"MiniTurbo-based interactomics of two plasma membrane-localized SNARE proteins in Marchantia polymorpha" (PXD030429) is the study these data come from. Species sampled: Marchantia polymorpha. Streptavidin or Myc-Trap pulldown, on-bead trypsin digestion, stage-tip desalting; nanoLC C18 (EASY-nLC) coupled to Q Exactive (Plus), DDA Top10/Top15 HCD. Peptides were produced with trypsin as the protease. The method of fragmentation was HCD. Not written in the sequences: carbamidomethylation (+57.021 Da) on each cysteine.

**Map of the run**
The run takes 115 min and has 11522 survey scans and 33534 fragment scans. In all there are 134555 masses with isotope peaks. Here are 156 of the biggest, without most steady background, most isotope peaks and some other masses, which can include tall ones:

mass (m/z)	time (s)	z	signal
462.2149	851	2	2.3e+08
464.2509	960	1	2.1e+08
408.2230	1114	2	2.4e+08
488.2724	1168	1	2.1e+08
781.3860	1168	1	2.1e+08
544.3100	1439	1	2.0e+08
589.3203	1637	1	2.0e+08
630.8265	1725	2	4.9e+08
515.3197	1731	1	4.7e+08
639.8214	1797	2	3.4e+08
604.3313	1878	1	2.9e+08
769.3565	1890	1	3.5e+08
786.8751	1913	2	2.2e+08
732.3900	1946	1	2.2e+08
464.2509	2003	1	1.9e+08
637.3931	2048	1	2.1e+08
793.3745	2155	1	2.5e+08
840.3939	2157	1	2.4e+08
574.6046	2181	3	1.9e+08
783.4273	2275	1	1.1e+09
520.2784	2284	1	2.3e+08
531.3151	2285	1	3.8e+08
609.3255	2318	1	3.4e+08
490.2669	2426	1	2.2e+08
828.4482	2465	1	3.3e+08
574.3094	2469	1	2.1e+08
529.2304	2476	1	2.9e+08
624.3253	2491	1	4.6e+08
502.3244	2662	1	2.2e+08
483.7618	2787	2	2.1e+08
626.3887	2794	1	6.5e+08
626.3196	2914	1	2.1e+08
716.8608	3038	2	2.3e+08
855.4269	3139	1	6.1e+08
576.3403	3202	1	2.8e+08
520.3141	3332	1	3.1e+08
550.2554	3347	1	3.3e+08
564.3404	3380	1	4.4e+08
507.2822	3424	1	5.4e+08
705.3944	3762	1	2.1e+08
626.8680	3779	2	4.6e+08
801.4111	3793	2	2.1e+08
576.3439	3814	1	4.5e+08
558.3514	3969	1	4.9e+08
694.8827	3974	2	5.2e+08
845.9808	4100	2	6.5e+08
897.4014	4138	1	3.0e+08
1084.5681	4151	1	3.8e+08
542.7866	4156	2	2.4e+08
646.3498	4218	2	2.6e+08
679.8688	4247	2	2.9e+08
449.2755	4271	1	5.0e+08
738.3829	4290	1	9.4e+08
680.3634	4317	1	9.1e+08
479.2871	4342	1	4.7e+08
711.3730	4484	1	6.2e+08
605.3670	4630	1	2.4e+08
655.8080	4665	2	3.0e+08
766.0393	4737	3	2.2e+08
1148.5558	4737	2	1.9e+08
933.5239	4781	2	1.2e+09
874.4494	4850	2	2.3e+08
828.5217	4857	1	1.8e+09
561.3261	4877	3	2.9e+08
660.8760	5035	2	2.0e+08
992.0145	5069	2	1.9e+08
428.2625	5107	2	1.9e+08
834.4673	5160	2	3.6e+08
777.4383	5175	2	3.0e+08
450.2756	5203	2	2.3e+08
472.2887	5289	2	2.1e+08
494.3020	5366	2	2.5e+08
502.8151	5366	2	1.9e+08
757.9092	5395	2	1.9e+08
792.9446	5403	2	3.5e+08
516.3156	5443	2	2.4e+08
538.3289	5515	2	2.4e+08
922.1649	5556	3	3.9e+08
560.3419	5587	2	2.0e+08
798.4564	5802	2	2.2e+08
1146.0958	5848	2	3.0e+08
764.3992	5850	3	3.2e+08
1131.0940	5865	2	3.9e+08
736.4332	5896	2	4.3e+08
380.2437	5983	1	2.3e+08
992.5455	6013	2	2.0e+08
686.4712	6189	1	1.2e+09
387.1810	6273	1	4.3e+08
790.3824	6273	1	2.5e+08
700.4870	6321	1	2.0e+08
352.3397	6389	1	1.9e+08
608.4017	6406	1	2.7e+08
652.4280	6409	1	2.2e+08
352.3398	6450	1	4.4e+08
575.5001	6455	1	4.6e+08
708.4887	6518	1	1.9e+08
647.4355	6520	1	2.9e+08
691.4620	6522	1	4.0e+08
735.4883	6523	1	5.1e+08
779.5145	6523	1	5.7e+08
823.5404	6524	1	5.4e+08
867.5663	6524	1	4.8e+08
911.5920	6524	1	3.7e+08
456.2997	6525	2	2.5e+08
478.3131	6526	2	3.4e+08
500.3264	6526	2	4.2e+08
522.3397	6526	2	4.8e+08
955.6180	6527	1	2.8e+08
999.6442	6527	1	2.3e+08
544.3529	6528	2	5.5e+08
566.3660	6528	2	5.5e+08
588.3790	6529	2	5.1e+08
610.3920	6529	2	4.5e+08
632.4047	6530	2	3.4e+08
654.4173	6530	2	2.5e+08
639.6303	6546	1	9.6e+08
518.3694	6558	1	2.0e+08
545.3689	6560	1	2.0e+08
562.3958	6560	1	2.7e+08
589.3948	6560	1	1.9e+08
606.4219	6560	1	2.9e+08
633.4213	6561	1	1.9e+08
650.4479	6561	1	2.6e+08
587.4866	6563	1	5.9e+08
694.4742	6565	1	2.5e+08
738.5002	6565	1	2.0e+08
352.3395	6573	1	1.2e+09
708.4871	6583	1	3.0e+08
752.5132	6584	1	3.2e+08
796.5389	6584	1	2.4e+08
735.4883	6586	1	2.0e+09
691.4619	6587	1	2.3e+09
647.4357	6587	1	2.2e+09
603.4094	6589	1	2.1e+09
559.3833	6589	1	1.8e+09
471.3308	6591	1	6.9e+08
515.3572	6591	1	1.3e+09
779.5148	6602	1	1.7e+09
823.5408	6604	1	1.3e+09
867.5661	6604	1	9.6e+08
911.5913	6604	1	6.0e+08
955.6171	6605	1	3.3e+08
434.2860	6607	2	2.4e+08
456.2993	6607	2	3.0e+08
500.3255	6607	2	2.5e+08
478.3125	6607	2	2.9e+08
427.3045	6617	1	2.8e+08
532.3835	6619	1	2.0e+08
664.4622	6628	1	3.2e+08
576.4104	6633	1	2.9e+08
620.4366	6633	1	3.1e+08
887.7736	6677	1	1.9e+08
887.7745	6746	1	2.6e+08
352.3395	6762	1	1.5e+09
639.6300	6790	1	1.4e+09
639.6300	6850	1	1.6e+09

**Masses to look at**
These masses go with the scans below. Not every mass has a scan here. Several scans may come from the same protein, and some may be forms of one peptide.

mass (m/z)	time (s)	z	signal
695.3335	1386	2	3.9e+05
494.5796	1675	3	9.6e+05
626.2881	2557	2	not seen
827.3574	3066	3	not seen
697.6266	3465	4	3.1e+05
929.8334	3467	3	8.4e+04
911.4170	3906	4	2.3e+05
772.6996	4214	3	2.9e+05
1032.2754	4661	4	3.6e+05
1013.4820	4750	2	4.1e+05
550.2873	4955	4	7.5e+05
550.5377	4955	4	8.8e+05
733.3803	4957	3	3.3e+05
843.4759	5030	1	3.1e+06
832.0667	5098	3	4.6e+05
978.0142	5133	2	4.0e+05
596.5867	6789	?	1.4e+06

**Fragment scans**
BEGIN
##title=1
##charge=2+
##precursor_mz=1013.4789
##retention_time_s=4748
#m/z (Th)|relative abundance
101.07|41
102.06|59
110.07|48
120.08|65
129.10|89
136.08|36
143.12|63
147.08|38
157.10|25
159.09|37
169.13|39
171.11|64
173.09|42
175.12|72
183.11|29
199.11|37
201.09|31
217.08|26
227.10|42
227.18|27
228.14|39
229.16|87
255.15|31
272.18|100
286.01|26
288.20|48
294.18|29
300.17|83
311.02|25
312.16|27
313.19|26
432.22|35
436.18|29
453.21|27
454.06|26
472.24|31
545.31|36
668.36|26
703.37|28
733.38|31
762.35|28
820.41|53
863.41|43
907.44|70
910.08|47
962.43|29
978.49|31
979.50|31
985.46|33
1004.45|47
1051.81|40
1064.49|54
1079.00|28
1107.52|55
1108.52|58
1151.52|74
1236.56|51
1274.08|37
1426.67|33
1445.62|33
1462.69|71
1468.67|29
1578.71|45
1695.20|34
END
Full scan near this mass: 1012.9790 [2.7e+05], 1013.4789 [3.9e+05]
Interpreted peaks: 175.12 [y1 +R] | 288.20 [y2 +I] | 545.31 [y5 +GAE] | 733.38 [y7 +TS] | 820.41 [y8 +S] | 907.44 [y9 +S] | 978.49 [y10 +A] | 1107.52 [y11 +E] | 1236.56 [y12 +E] | 1578.71 [y16] | 863.41 [y17 2+ +F] | 300.17 [b2 +WL] | 272.18 [a2] | 1004.45 [p-NH3 2+] | 102.06 [immonium E] | 120.08 [immonium F] | 159.09 [immonium W] | 1108.52 [y11 iso1]
Candidates: {"WLFGPTSEEASSTSGAEIR isolated at M+1": 0.90}

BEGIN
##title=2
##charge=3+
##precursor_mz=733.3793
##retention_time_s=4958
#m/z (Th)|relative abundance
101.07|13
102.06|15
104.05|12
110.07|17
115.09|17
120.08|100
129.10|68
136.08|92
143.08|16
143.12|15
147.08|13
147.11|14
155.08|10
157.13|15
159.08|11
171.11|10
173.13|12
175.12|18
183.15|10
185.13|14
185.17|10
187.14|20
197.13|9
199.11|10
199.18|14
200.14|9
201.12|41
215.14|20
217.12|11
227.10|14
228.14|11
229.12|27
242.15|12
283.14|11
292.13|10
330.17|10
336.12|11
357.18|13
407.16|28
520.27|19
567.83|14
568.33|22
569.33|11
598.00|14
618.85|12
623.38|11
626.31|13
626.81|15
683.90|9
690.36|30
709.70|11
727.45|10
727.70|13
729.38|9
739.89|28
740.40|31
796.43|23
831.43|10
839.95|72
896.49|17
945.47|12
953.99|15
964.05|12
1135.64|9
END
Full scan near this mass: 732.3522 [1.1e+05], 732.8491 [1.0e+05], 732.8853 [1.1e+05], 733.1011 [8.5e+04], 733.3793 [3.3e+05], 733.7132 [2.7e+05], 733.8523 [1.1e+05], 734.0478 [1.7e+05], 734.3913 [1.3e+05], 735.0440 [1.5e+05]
Interpreted peaks: 175.12 [y1 +R] | 520.27 [y8 2+] | 626.31 [y10 2+ +PD] | 690.36 [y11 2+ +K] | 739.89 [y12 2+ +V] | 796.43 [y13 2+ +L] | 839.95 [y14 2+ +S] | 896.49 [y15 2+ +L] | 953.99 [y16 2+ +D] | 709.70 [y18 3+ +GY] | 292.13 [b3 +AGY] | 407.16 [b4 +D] | 831.43 [y14-NH3 2+] | 101.07 [a2] | 727.70 [p-NH3 3+] | 173.13 [internal LS-CO] | 201.12 [internal LS] | 229.12 [internal DL] | 336.12 [internal GYD] | 102.06 [immonium E] | 120.08 [immonium F] | 136.08 [immonium Y] | 626.81 [y10 2+ iso1] | 740.40 [y12 2+ iso1]
Candidates: {"AGYDLSLVKPDFEREFGVR": 0.99}

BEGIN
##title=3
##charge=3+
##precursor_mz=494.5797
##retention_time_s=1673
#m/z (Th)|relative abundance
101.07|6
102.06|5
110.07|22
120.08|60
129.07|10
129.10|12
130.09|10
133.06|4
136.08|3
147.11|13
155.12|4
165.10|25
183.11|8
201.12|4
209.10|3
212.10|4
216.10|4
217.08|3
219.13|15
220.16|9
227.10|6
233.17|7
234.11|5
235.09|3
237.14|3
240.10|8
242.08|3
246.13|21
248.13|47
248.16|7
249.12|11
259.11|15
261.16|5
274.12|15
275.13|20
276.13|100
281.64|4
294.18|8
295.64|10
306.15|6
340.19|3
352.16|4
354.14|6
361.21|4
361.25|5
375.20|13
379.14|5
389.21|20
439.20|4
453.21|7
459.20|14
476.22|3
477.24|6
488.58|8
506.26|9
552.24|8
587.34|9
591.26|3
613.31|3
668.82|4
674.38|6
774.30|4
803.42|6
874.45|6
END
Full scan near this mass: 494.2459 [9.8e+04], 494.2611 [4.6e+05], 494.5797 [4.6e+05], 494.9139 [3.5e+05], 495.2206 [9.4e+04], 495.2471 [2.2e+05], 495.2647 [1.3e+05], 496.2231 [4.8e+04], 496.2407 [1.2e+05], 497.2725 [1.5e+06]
Interpreted peaks: 147.11 [y1 +K] | 248.16 [y2 +T] | 361.25 [y3 +L] | 587.34 [y5 +PE] | 294.18 [y5 2+] | 674.38 [y6 +S] | 803.42 [y7 +E] | 874.45 [y8 +A] | 506.26 [y9 2+ +H] | 613.31 [y11 2+ +DV] | 129.10 [y1-H2O] | 130.09 [y1-NH3] | 237.14 [y4-NH3 2+] | 668.82 [y12-NH3 2+] | 240.10 [b2-NH3] | 354.14 [b3-H2O] | 453.21 [b4-H2O] | 591.26 [b5-NH3] | 295.64 [b5-H2O 2+] | 439.20 [b8-H2O 2+] | 552.24 [b10-H2O 2+] | 101.07 [a1] | 488.58 [p-H2O 3+] | 340.19 [internal PEL] | 352.16 [internal DVH] | 102.06 [immonium E] | 110.07 [immonium H]
Candidates: {"QQDVHAESPELTK": 0.99}

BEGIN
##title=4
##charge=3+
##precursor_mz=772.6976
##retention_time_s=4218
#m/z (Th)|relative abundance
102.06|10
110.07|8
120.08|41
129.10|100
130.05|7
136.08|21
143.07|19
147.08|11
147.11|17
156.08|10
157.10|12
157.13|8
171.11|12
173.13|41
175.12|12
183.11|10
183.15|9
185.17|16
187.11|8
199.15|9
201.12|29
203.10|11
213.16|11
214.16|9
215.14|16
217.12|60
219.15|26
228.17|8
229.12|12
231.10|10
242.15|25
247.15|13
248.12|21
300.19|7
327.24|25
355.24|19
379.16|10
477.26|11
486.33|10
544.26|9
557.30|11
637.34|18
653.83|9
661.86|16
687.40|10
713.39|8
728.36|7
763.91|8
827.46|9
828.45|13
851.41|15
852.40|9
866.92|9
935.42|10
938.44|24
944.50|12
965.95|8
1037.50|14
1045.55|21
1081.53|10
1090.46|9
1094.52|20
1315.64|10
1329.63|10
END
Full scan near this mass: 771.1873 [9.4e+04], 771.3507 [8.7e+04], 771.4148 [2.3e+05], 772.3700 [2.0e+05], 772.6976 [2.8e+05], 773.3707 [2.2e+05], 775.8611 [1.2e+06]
Interpreted peaks: 147.11 [y1 +K] | 477.26 [y5] | 851.41 [y9] | 938.44 [y10 +S] | 1037.50 [y11 +V] | 1094.52 [y12 +G] | 201.12 [b2 +IS] | 544.26 [b5 +EDV] | 129.10 [y1-H2O] | 217.12 [y2-NH3] | 183.11 [b2-H2O] | 1090.46 [b10-H2O] | 173.13 [a2] | 102.06 [immonium E] | 136.08 [immonium Y]
Candidates: {"ISEDVQEGYSIGVSSASEAATSK isolated at M+1": 0.50, "ISEDVQ[Deamidated]EGYSIGVSSASEAATSK": 0.40}
Deamidation and a 13C precursor both add about 1 Da.

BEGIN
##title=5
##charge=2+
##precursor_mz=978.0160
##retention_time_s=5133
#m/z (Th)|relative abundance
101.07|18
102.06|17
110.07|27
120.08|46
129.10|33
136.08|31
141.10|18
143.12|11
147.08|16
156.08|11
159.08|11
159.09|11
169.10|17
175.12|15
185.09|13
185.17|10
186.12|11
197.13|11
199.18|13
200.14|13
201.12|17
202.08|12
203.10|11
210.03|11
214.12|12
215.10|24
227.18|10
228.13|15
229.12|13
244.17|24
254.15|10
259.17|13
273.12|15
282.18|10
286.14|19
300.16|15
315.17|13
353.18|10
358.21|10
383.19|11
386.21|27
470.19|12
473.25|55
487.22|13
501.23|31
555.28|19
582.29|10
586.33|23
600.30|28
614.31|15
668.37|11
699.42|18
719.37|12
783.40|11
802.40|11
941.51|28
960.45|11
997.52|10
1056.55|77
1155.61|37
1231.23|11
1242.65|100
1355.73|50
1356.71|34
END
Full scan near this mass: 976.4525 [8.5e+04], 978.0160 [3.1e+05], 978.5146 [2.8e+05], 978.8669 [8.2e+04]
Interpreted peaks: 175.12 [y1 +R] | 386.21 [y4 +GGP] | 473.25 [y5 +S] | 586.33 [y6 +L] | 699.42 [y7 +L] | 1056.55 [y10 +DNQ] | 1155.61 [y11 +V] | 1242.65 [y12 +S] | 1355.73 [y13 +L] | 215.10 [b2 +VD] | 286.14 [b3 +A] | 487.22 [b5 +SN] | 600.30 [b6 +L] | 470.19 [b5-NH3] | 582.29 [b6-H2O] | 783.40 [b8-NH3] | 159.08 [internal AS] | 199.18 [internal LL-CO] | 200.14 [internal NL-CO] | 201.12 [internal LS] | 202.08 [internal SN] | 227.18 [internal LL] | 228.13 [internal NL] | 273.12 [internal ASN] | 315.17 [internal SNL] | 101.07 [immonium Q]
Candidates: {"VDASNLLSVDNQLLSGGPR": 0.99}

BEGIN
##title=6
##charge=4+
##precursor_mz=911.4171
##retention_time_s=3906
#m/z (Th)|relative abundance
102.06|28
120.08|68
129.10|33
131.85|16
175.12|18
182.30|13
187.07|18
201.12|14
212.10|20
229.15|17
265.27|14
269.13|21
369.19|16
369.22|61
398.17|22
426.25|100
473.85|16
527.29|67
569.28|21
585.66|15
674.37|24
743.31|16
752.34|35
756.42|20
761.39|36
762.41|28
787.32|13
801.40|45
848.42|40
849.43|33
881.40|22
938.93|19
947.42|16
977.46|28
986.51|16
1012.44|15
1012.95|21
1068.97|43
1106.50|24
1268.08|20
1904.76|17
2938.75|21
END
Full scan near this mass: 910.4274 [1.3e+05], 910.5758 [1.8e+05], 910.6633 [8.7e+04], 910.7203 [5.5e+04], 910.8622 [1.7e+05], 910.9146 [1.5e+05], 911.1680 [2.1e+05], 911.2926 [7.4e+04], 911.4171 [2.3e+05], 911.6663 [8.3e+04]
Interpreted peaks: 175.12 [y1 +R] | 369.22 [y3 +PP] | 426.25 [y4 +G] | 527.29 [y5 +T] | 674.37 [y6 +F] | 761.39 [y7 +S] | 848.42 [y8 +S] | 977.46 [y9 +E] | 1106.50 [y10 +E] | 752.34 [y15 2+] | 801.40 [b7] | 1068.97 [b21 2+] | 187.07 [internal DA] | 212.10 [internal GGP] | 269.13 [internal GGPG] | 398.17 [internal PGGGE] | 102.06 [immonium E] | 120.08 [immonium F]
Candidates: {"SVKEEIDPSSTSTGRDDAFGGPGGGEEESSFTGPPR isolated at M+3": 0.90}

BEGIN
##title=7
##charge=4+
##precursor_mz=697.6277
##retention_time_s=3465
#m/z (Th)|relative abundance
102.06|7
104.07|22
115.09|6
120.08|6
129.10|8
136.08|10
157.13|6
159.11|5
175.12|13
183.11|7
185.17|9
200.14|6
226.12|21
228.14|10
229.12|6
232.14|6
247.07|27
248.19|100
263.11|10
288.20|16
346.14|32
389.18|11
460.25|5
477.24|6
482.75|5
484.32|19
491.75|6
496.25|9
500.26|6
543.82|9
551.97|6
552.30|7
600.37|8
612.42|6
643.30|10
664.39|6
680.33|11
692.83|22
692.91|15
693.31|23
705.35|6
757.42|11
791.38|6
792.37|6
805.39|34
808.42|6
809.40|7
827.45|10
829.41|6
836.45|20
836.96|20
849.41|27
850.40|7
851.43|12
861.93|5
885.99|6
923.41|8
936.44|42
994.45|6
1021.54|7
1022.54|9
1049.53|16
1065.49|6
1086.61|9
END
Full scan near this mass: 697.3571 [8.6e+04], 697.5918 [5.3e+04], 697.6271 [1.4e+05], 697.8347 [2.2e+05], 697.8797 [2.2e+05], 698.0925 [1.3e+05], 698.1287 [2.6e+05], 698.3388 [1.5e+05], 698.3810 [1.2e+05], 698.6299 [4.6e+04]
Interpreted peaks: 175.12 [y1 +R] | 288.20 [y2 +L] | 484.32 [y4 +PV] | 612.42 [y5 +K] | 1086.61 [y10] | 543.82 [y10 2+] | 600.37 [y11 2+ +L] | 664.39 [y13 2+ +GA] | 692.91 [y14 2+ +G] | 757.42 [y15 2+ +E] | 836.45 [y17 2+ +GT] | 885.99 [y18 2+ +V] | 228.14 [b2 +QV] | 851.43 [b18 2+] | 827.45 [y17-H2O 2+] | 500.26 [b10-H2O 2+] | 200.14 [a2] | 102.06 [immonium E]
Candidates: {"QVVKDTTSASVGTEGGALSSSNVKPVLR": 0.90}
Apparently also in the isolation window: MDVLSGSDIASGSR, charge 2, m/z 697.83; its peaks: 247.07 [b2] | 346.14 [b3] | 477.24 [y5] | 705.35 [y7] | 849.41 [y9] | 936.44 [y10] | 1049.53 [y11]

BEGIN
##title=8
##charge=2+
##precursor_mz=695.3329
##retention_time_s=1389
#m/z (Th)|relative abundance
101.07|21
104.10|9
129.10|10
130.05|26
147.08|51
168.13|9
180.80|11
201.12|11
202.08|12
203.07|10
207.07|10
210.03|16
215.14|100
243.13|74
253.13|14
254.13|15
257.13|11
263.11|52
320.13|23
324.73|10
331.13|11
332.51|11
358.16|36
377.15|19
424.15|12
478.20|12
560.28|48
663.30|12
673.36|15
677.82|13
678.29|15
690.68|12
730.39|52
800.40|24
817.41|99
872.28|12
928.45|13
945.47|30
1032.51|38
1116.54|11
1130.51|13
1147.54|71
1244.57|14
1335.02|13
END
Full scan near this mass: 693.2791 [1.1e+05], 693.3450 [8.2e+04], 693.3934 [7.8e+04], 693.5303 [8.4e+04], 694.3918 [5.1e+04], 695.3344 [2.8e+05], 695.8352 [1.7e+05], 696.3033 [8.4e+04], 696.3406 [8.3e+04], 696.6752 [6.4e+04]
Interpreted peaks: 147.08 [y1 +Q] | 560.28 [y4 +REQ] | 673.36 [y5 +I] | 730.39 [y6 +G] | 817.41 [y7 +S] | 945.47 [y8 +Q] | 1032.51 [y9 +S] | 1147.54 [y10 +D] | 243.13 [b2 +IE] | 358.16 [b3 +D] | 130.05 [y1-NH3] | 257.13 [y2-H2O] | 800.40 [y7-NH3] | 928.45 [y8-NH3] | 1130.51 [y10-NH3] | 215.14 [a2] | 203.07 [internal DS] | 331.13 [internal DSQ] | 101.07 [immonium Q]
Candidates: {"IEDSQSGIREQQ": 0.99}

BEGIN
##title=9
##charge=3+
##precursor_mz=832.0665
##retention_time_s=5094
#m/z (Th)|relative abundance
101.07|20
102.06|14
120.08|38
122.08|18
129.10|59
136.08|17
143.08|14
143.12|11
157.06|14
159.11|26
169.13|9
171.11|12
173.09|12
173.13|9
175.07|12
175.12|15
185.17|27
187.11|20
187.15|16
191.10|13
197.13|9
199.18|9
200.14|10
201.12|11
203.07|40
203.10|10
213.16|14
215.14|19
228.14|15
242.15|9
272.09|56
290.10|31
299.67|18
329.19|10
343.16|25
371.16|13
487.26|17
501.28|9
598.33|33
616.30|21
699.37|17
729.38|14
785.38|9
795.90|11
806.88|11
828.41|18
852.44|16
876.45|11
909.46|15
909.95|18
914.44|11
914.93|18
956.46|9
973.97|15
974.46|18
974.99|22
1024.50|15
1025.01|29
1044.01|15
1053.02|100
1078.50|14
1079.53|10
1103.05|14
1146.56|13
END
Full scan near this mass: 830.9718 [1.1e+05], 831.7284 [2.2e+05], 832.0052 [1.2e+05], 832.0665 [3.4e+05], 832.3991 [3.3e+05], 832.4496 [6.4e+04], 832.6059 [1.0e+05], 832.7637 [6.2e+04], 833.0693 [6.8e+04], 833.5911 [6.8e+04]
Interpreted peaks: 175.12 [y1 +R] | 329.19 [y3 +GP] | 487.26 [y5 +SA] | 616.30 [y6 +E] | 729.38 [y7 +L] | 876.45 [y8 +F] | 1078.50 [y10 +SD] | 795.90 [y14 2+] | 852.44 [y15 2+ +I] | 909.46 [y16 2+ +N] | 973.97 [y17 2+ +E] | 1024.50 [y18 2+ +T] | 1053.02 [y19 2+ +G] | 203.07 [b2 +SD] | 290.10 [b3 +S] | 974.46 [y9-NH3] | 1044.01 [y19-H2O 2+] | 272.09 [b3-H2O] | 371.16 [b4-H2O] | 175.07 [a2] | 159.11 [internal SV-CO] | 187.11 [internal SV] | 200.14 [internal NI-CO] | 228.14 [internal NI] | 102.06 [immonium E] | 120.08 [immonium F] | 909.95 [y16 2+ iso1] | 1025.01 [y18 2+ iso1]
Candidates: {"SDSVGTENINRLESDFLESAGPR isolated at M+1": 0.95}

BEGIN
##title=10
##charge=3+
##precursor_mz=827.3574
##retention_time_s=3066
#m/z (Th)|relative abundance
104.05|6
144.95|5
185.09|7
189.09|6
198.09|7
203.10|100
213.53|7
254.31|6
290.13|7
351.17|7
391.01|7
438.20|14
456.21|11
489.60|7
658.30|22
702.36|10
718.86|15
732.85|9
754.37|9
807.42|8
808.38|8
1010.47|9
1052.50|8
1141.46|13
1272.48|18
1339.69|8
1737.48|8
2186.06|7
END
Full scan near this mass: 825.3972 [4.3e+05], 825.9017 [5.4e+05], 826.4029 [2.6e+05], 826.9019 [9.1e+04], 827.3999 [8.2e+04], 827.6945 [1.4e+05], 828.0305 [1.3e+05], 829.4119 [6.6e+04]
Interpreted peaks: 203.10 [y2 +PS] | 290.13 [y3 +S] | 658.30 [y7] | 1010.47 [y11] | 1141.46 [b13] | 1272.48 [b14 +M] | 185.09 [y2-H2O] | 456.21 [internal PPSSS] | 104.05 [immonium M]
Candidates: {"SSDGNAHSAEGGAMPTPPSAPPSSSPS": 0.60}

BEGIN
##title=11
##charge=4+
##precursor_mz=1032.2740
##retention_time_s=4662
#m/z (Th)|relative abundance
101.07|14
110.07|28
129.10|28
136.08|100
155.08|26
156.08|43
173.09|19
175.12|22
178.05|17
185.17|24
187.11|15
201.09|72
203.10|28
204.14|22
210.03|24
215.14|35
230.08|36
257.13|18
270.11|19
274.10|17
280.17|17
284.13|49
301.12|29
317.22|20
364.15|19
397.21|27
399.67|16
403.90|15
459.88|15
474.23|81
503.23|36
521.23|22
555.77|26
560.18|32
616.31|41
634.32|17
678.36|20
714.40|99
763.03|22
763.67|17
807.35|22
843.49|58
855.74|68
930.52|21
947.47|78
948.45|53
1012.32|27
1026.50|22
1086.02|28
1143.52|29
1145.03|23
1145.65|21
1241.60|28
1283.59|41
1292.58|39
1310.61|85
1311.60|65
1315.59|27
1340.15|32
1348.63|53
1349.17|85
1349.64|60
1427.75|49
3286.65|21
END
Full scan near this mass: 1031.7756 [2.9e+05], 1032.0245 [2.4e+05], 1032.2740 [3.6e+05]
Interpreted peaks: 204.14 [y2 +GK] | 317.22 [y3 +I] | 843.49 [y8] | 930.52 [y9 +S] | 1427.75 [y14] | 714.40 [y14 2+] | 274.10 [b3 +SDA] | 1086.02 [b21 2+] | 1143.52 [b22 2+ +D] | 1241.60 [b24 2+ +PV] | 1348.63 [b26 2+ +TI] | 129.10 [y1-H2O] | 187.11 [y2-NH3] | 1283.59 [b25-NH3 2+] | 1340.15 [b26-NH3 2+] | 284.13 [internal PGE] | 397.21 [internal IPGE] | 101.07 [immonium Q] | 110.07 [immonium H]
Candidates: {"SDAVSSSLGREEVKADSEVSHDPVTIPGELTSPQTTVIGK isolated at M+3": 0.60}

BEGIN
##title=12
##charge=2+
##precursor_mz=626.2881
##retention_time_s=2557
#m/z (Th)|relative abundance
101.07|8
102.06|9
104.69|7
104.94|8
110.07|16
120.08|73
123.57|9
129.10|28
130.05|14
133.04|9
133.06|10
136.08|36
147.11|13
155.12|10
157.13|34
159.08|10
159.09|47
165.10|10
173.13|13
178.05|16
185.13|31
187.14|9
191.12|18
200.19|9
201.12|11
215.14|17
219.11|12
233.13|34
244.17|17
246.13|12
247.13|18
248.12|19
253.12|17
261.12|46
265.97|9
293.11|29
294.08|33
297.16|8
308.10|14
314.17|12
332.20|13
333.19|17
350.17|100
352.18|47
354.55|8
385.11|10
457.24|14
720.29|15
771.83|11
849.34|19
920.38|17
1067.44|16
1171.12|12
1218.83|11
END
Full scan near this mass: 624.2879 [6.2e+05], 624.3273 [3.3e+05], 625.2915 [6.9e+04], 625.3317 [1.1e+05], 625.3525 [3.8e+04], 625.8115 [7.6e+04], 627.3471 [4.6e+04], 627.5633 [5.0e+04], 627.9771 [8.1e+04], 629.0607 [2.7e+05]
Interpreted peaks: 147.11 [y1 +K] | 244.17 [y2 +P] | 720.29 [y7] | 849.34 [y8 +E] | 920.38 [y9 +A] | 1067.44 [y10 +F] | 185.13 [b2 +AL] | 332.20 [b3 +F] | 129.10 [y1-H2O] | 314.17 [y3-NH3] | 157.13 [a2] | 102.06 [immonium E] | 120.08 [immonium F] | 133.04 [immonium C(cam)]
Candidates: {"ALFAEGDCGSPK": 0.99}

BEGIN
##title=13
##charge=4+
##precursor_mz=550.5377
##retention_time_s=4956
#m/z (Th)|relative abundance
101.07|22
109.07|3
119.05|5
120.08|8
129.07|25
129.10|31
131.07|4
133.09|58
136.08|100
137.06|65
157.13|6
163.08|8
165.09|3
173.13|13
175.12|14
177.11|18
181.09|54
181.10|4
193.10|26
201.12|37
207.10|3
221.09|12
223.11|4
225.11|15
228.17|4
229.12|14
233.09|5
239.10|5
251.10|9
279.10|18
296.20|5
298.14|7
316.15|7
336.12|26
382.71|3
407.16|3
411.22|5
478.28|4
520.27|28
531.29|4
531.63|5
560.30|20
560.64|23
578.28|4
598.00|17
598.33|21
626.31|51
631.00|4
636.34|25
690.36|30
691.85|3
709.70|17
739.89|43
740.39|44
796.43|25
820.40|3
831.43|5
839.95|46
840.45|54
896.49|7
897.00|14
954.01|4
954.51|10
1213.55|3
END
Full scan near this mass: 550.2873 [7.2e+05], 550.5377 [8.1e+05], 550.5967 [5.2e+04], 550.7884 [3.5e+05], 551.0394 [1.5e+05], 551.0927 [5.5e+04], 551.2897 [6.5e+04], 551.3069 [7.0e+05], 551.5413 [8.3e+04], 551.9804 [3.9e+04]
Interpreted peaks: 175.12 [y1 +R] | 478.28 [y4 +FGV] | 520.27 [y8 2+] | 626.31 [y10 2+ +PD] | 690.36 [y11 2+ +K] | 739.89 [y12 2+ +V] | 796.43 [y13 2+ +L] | 531.29 [y13 3+] | 839.95 [y14 2+ +S] | 560.30 [y14 3+] | 896.49 [y15 2+ +L] | 598.00 [y15 3+] | 954.01 [y16 2+ +D] | 636.34 [y16 3+] | 709.70 [y18 3+ +GY] | 129.07 [b2 +AG] | 407.16 [b4 +YD] | 831.43 [y14-NH3 2+] | 101.07 [a2] | 173.13 [internal LS-CO] | 193.10 [internal GY-CO] | 201.12 [internal LS] | 221.09 [internal GY] | 228.17 [internal VK] | 229.12 [internal DL] | 251.10 [internal YD-CO] | 279.10 [internal YD] | 298.14 [internal DLS-H2O] | 316.15 [internal DLS] | 336.12 [internal GYD] | 120.08 [immonium F] | 136.08 [immonium Y] | 531.63 [y13 3+ iso1] | 560.64 [y14 3+ iso1] | 598.33 [y15 3+ iso1] | 740.39 [y12 2+ iso1] | 840.45 [y14 2+ iso1] | 954.51 [y16 2+ iso1]
Candidates: {"AGYDLSLVKPDFEREFGVR isolated at M+1": 0.99}

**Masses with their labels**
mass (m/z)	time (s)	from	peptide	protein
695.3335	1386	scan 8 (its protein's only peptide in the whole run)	IEDSQSGIREQQ	Auxin-responsive protein (A0A176VSG9) (rests on one peptide)
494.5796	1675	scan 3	QQDVHAESPELTK	HTH OST-type domain-containing protein (A0A176VIK3)
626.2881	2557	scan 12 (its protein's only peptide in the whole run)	ALFAEGDCGSPK	Glucose-6-phosphate isomerase (A0AAF6BWJ8) (rests on one peptide)
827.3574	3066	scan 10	SSDGNAHSAEGGAMPTPPSAPPSSSPS (uncertain)	HTH OST-type domain-containing protein (A0A176VIK3), if the peptide is right
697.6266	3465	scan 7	QVVKDTTSASVGTEGGALSSSNVKPVLR	HTH OST-type domain-containing protein (A0A176VIK3)
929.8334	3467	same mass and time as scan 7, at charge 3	QVVKDTTSASVGTEGGALSSSNVKPVLR	HTH OST-type domain-containing protein (A0A176VIK3)
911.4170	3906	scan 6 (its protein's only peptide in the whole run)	SVKEEIDPSSTSTGRDDAFGGPGGGEEESSFTGPPR isolated at M+3	Auxin-responsive protein (A0A176VSG9) (rests on one peptide)
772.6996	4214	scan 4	ISEDVQEGYSIGVSSASEAATSK isolated at M+1 (uncertain)	HTH OST-type domain-containing protein (A0A176VIK3)
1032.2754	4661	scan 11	SDAVSSSLGREEVKADSEVSHDPVTIPGELTSPQTTVIGK isolated at M+3 (uncertain)	HTH OST-type domain-containing protein (A0A176VIK3), if the peptide is right
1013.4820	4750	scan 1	WLFGPTSEEASSTSGAEIR isolated at M+1	HTH OST-type domain-containing protein (A0A176VIK3)
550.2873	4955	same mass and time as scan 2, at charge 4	AGYDLSLVKPDFEREFGVR	HTH OST-type domain-containing protein (A0A176VIK3)
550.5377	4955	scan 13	AGYDLSLVKPDFEREFGVR isolated at M+1	HTH OST-type domain-containing protein (A0A176VIK3)
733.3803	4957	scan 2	AGYDLSLVKPDFEREFGVR	HTH OST-type domain-containing protein (A0A176VIK3)
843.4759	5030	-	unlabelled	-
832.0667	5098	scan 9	SDSVGTENINRLESDFLESAGPR isolated at M+1	HTH OST-type domain-containing protein (A0A176VIK3)
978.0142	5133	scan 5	VDASNLLSVDNQLLSGGPR	HTH OST-type domain-containing protein (A0A176VIK3)
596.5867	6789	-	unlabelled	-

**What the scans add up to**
- Scans 1, 2, 3, 4, 5, 7, 9 and 13: 7 peptides of HTH OST-type domain-containing protein (AXG93_3802s1050, A0A176VIK3). These scans cover residues 368-395, 689-707, 715-737, 758-776, 1126-1144, 1589-1601 and 1705-1727 of its 1735 residues. Scans 10 and 11 may belong here too.
- Scans 6 and 8: 2 peptides of Auxin-responsive protein (AXG93_3340s1110, A0A176VSG9). These scans cover residues 112-147 and 159-170 of its 783 residues.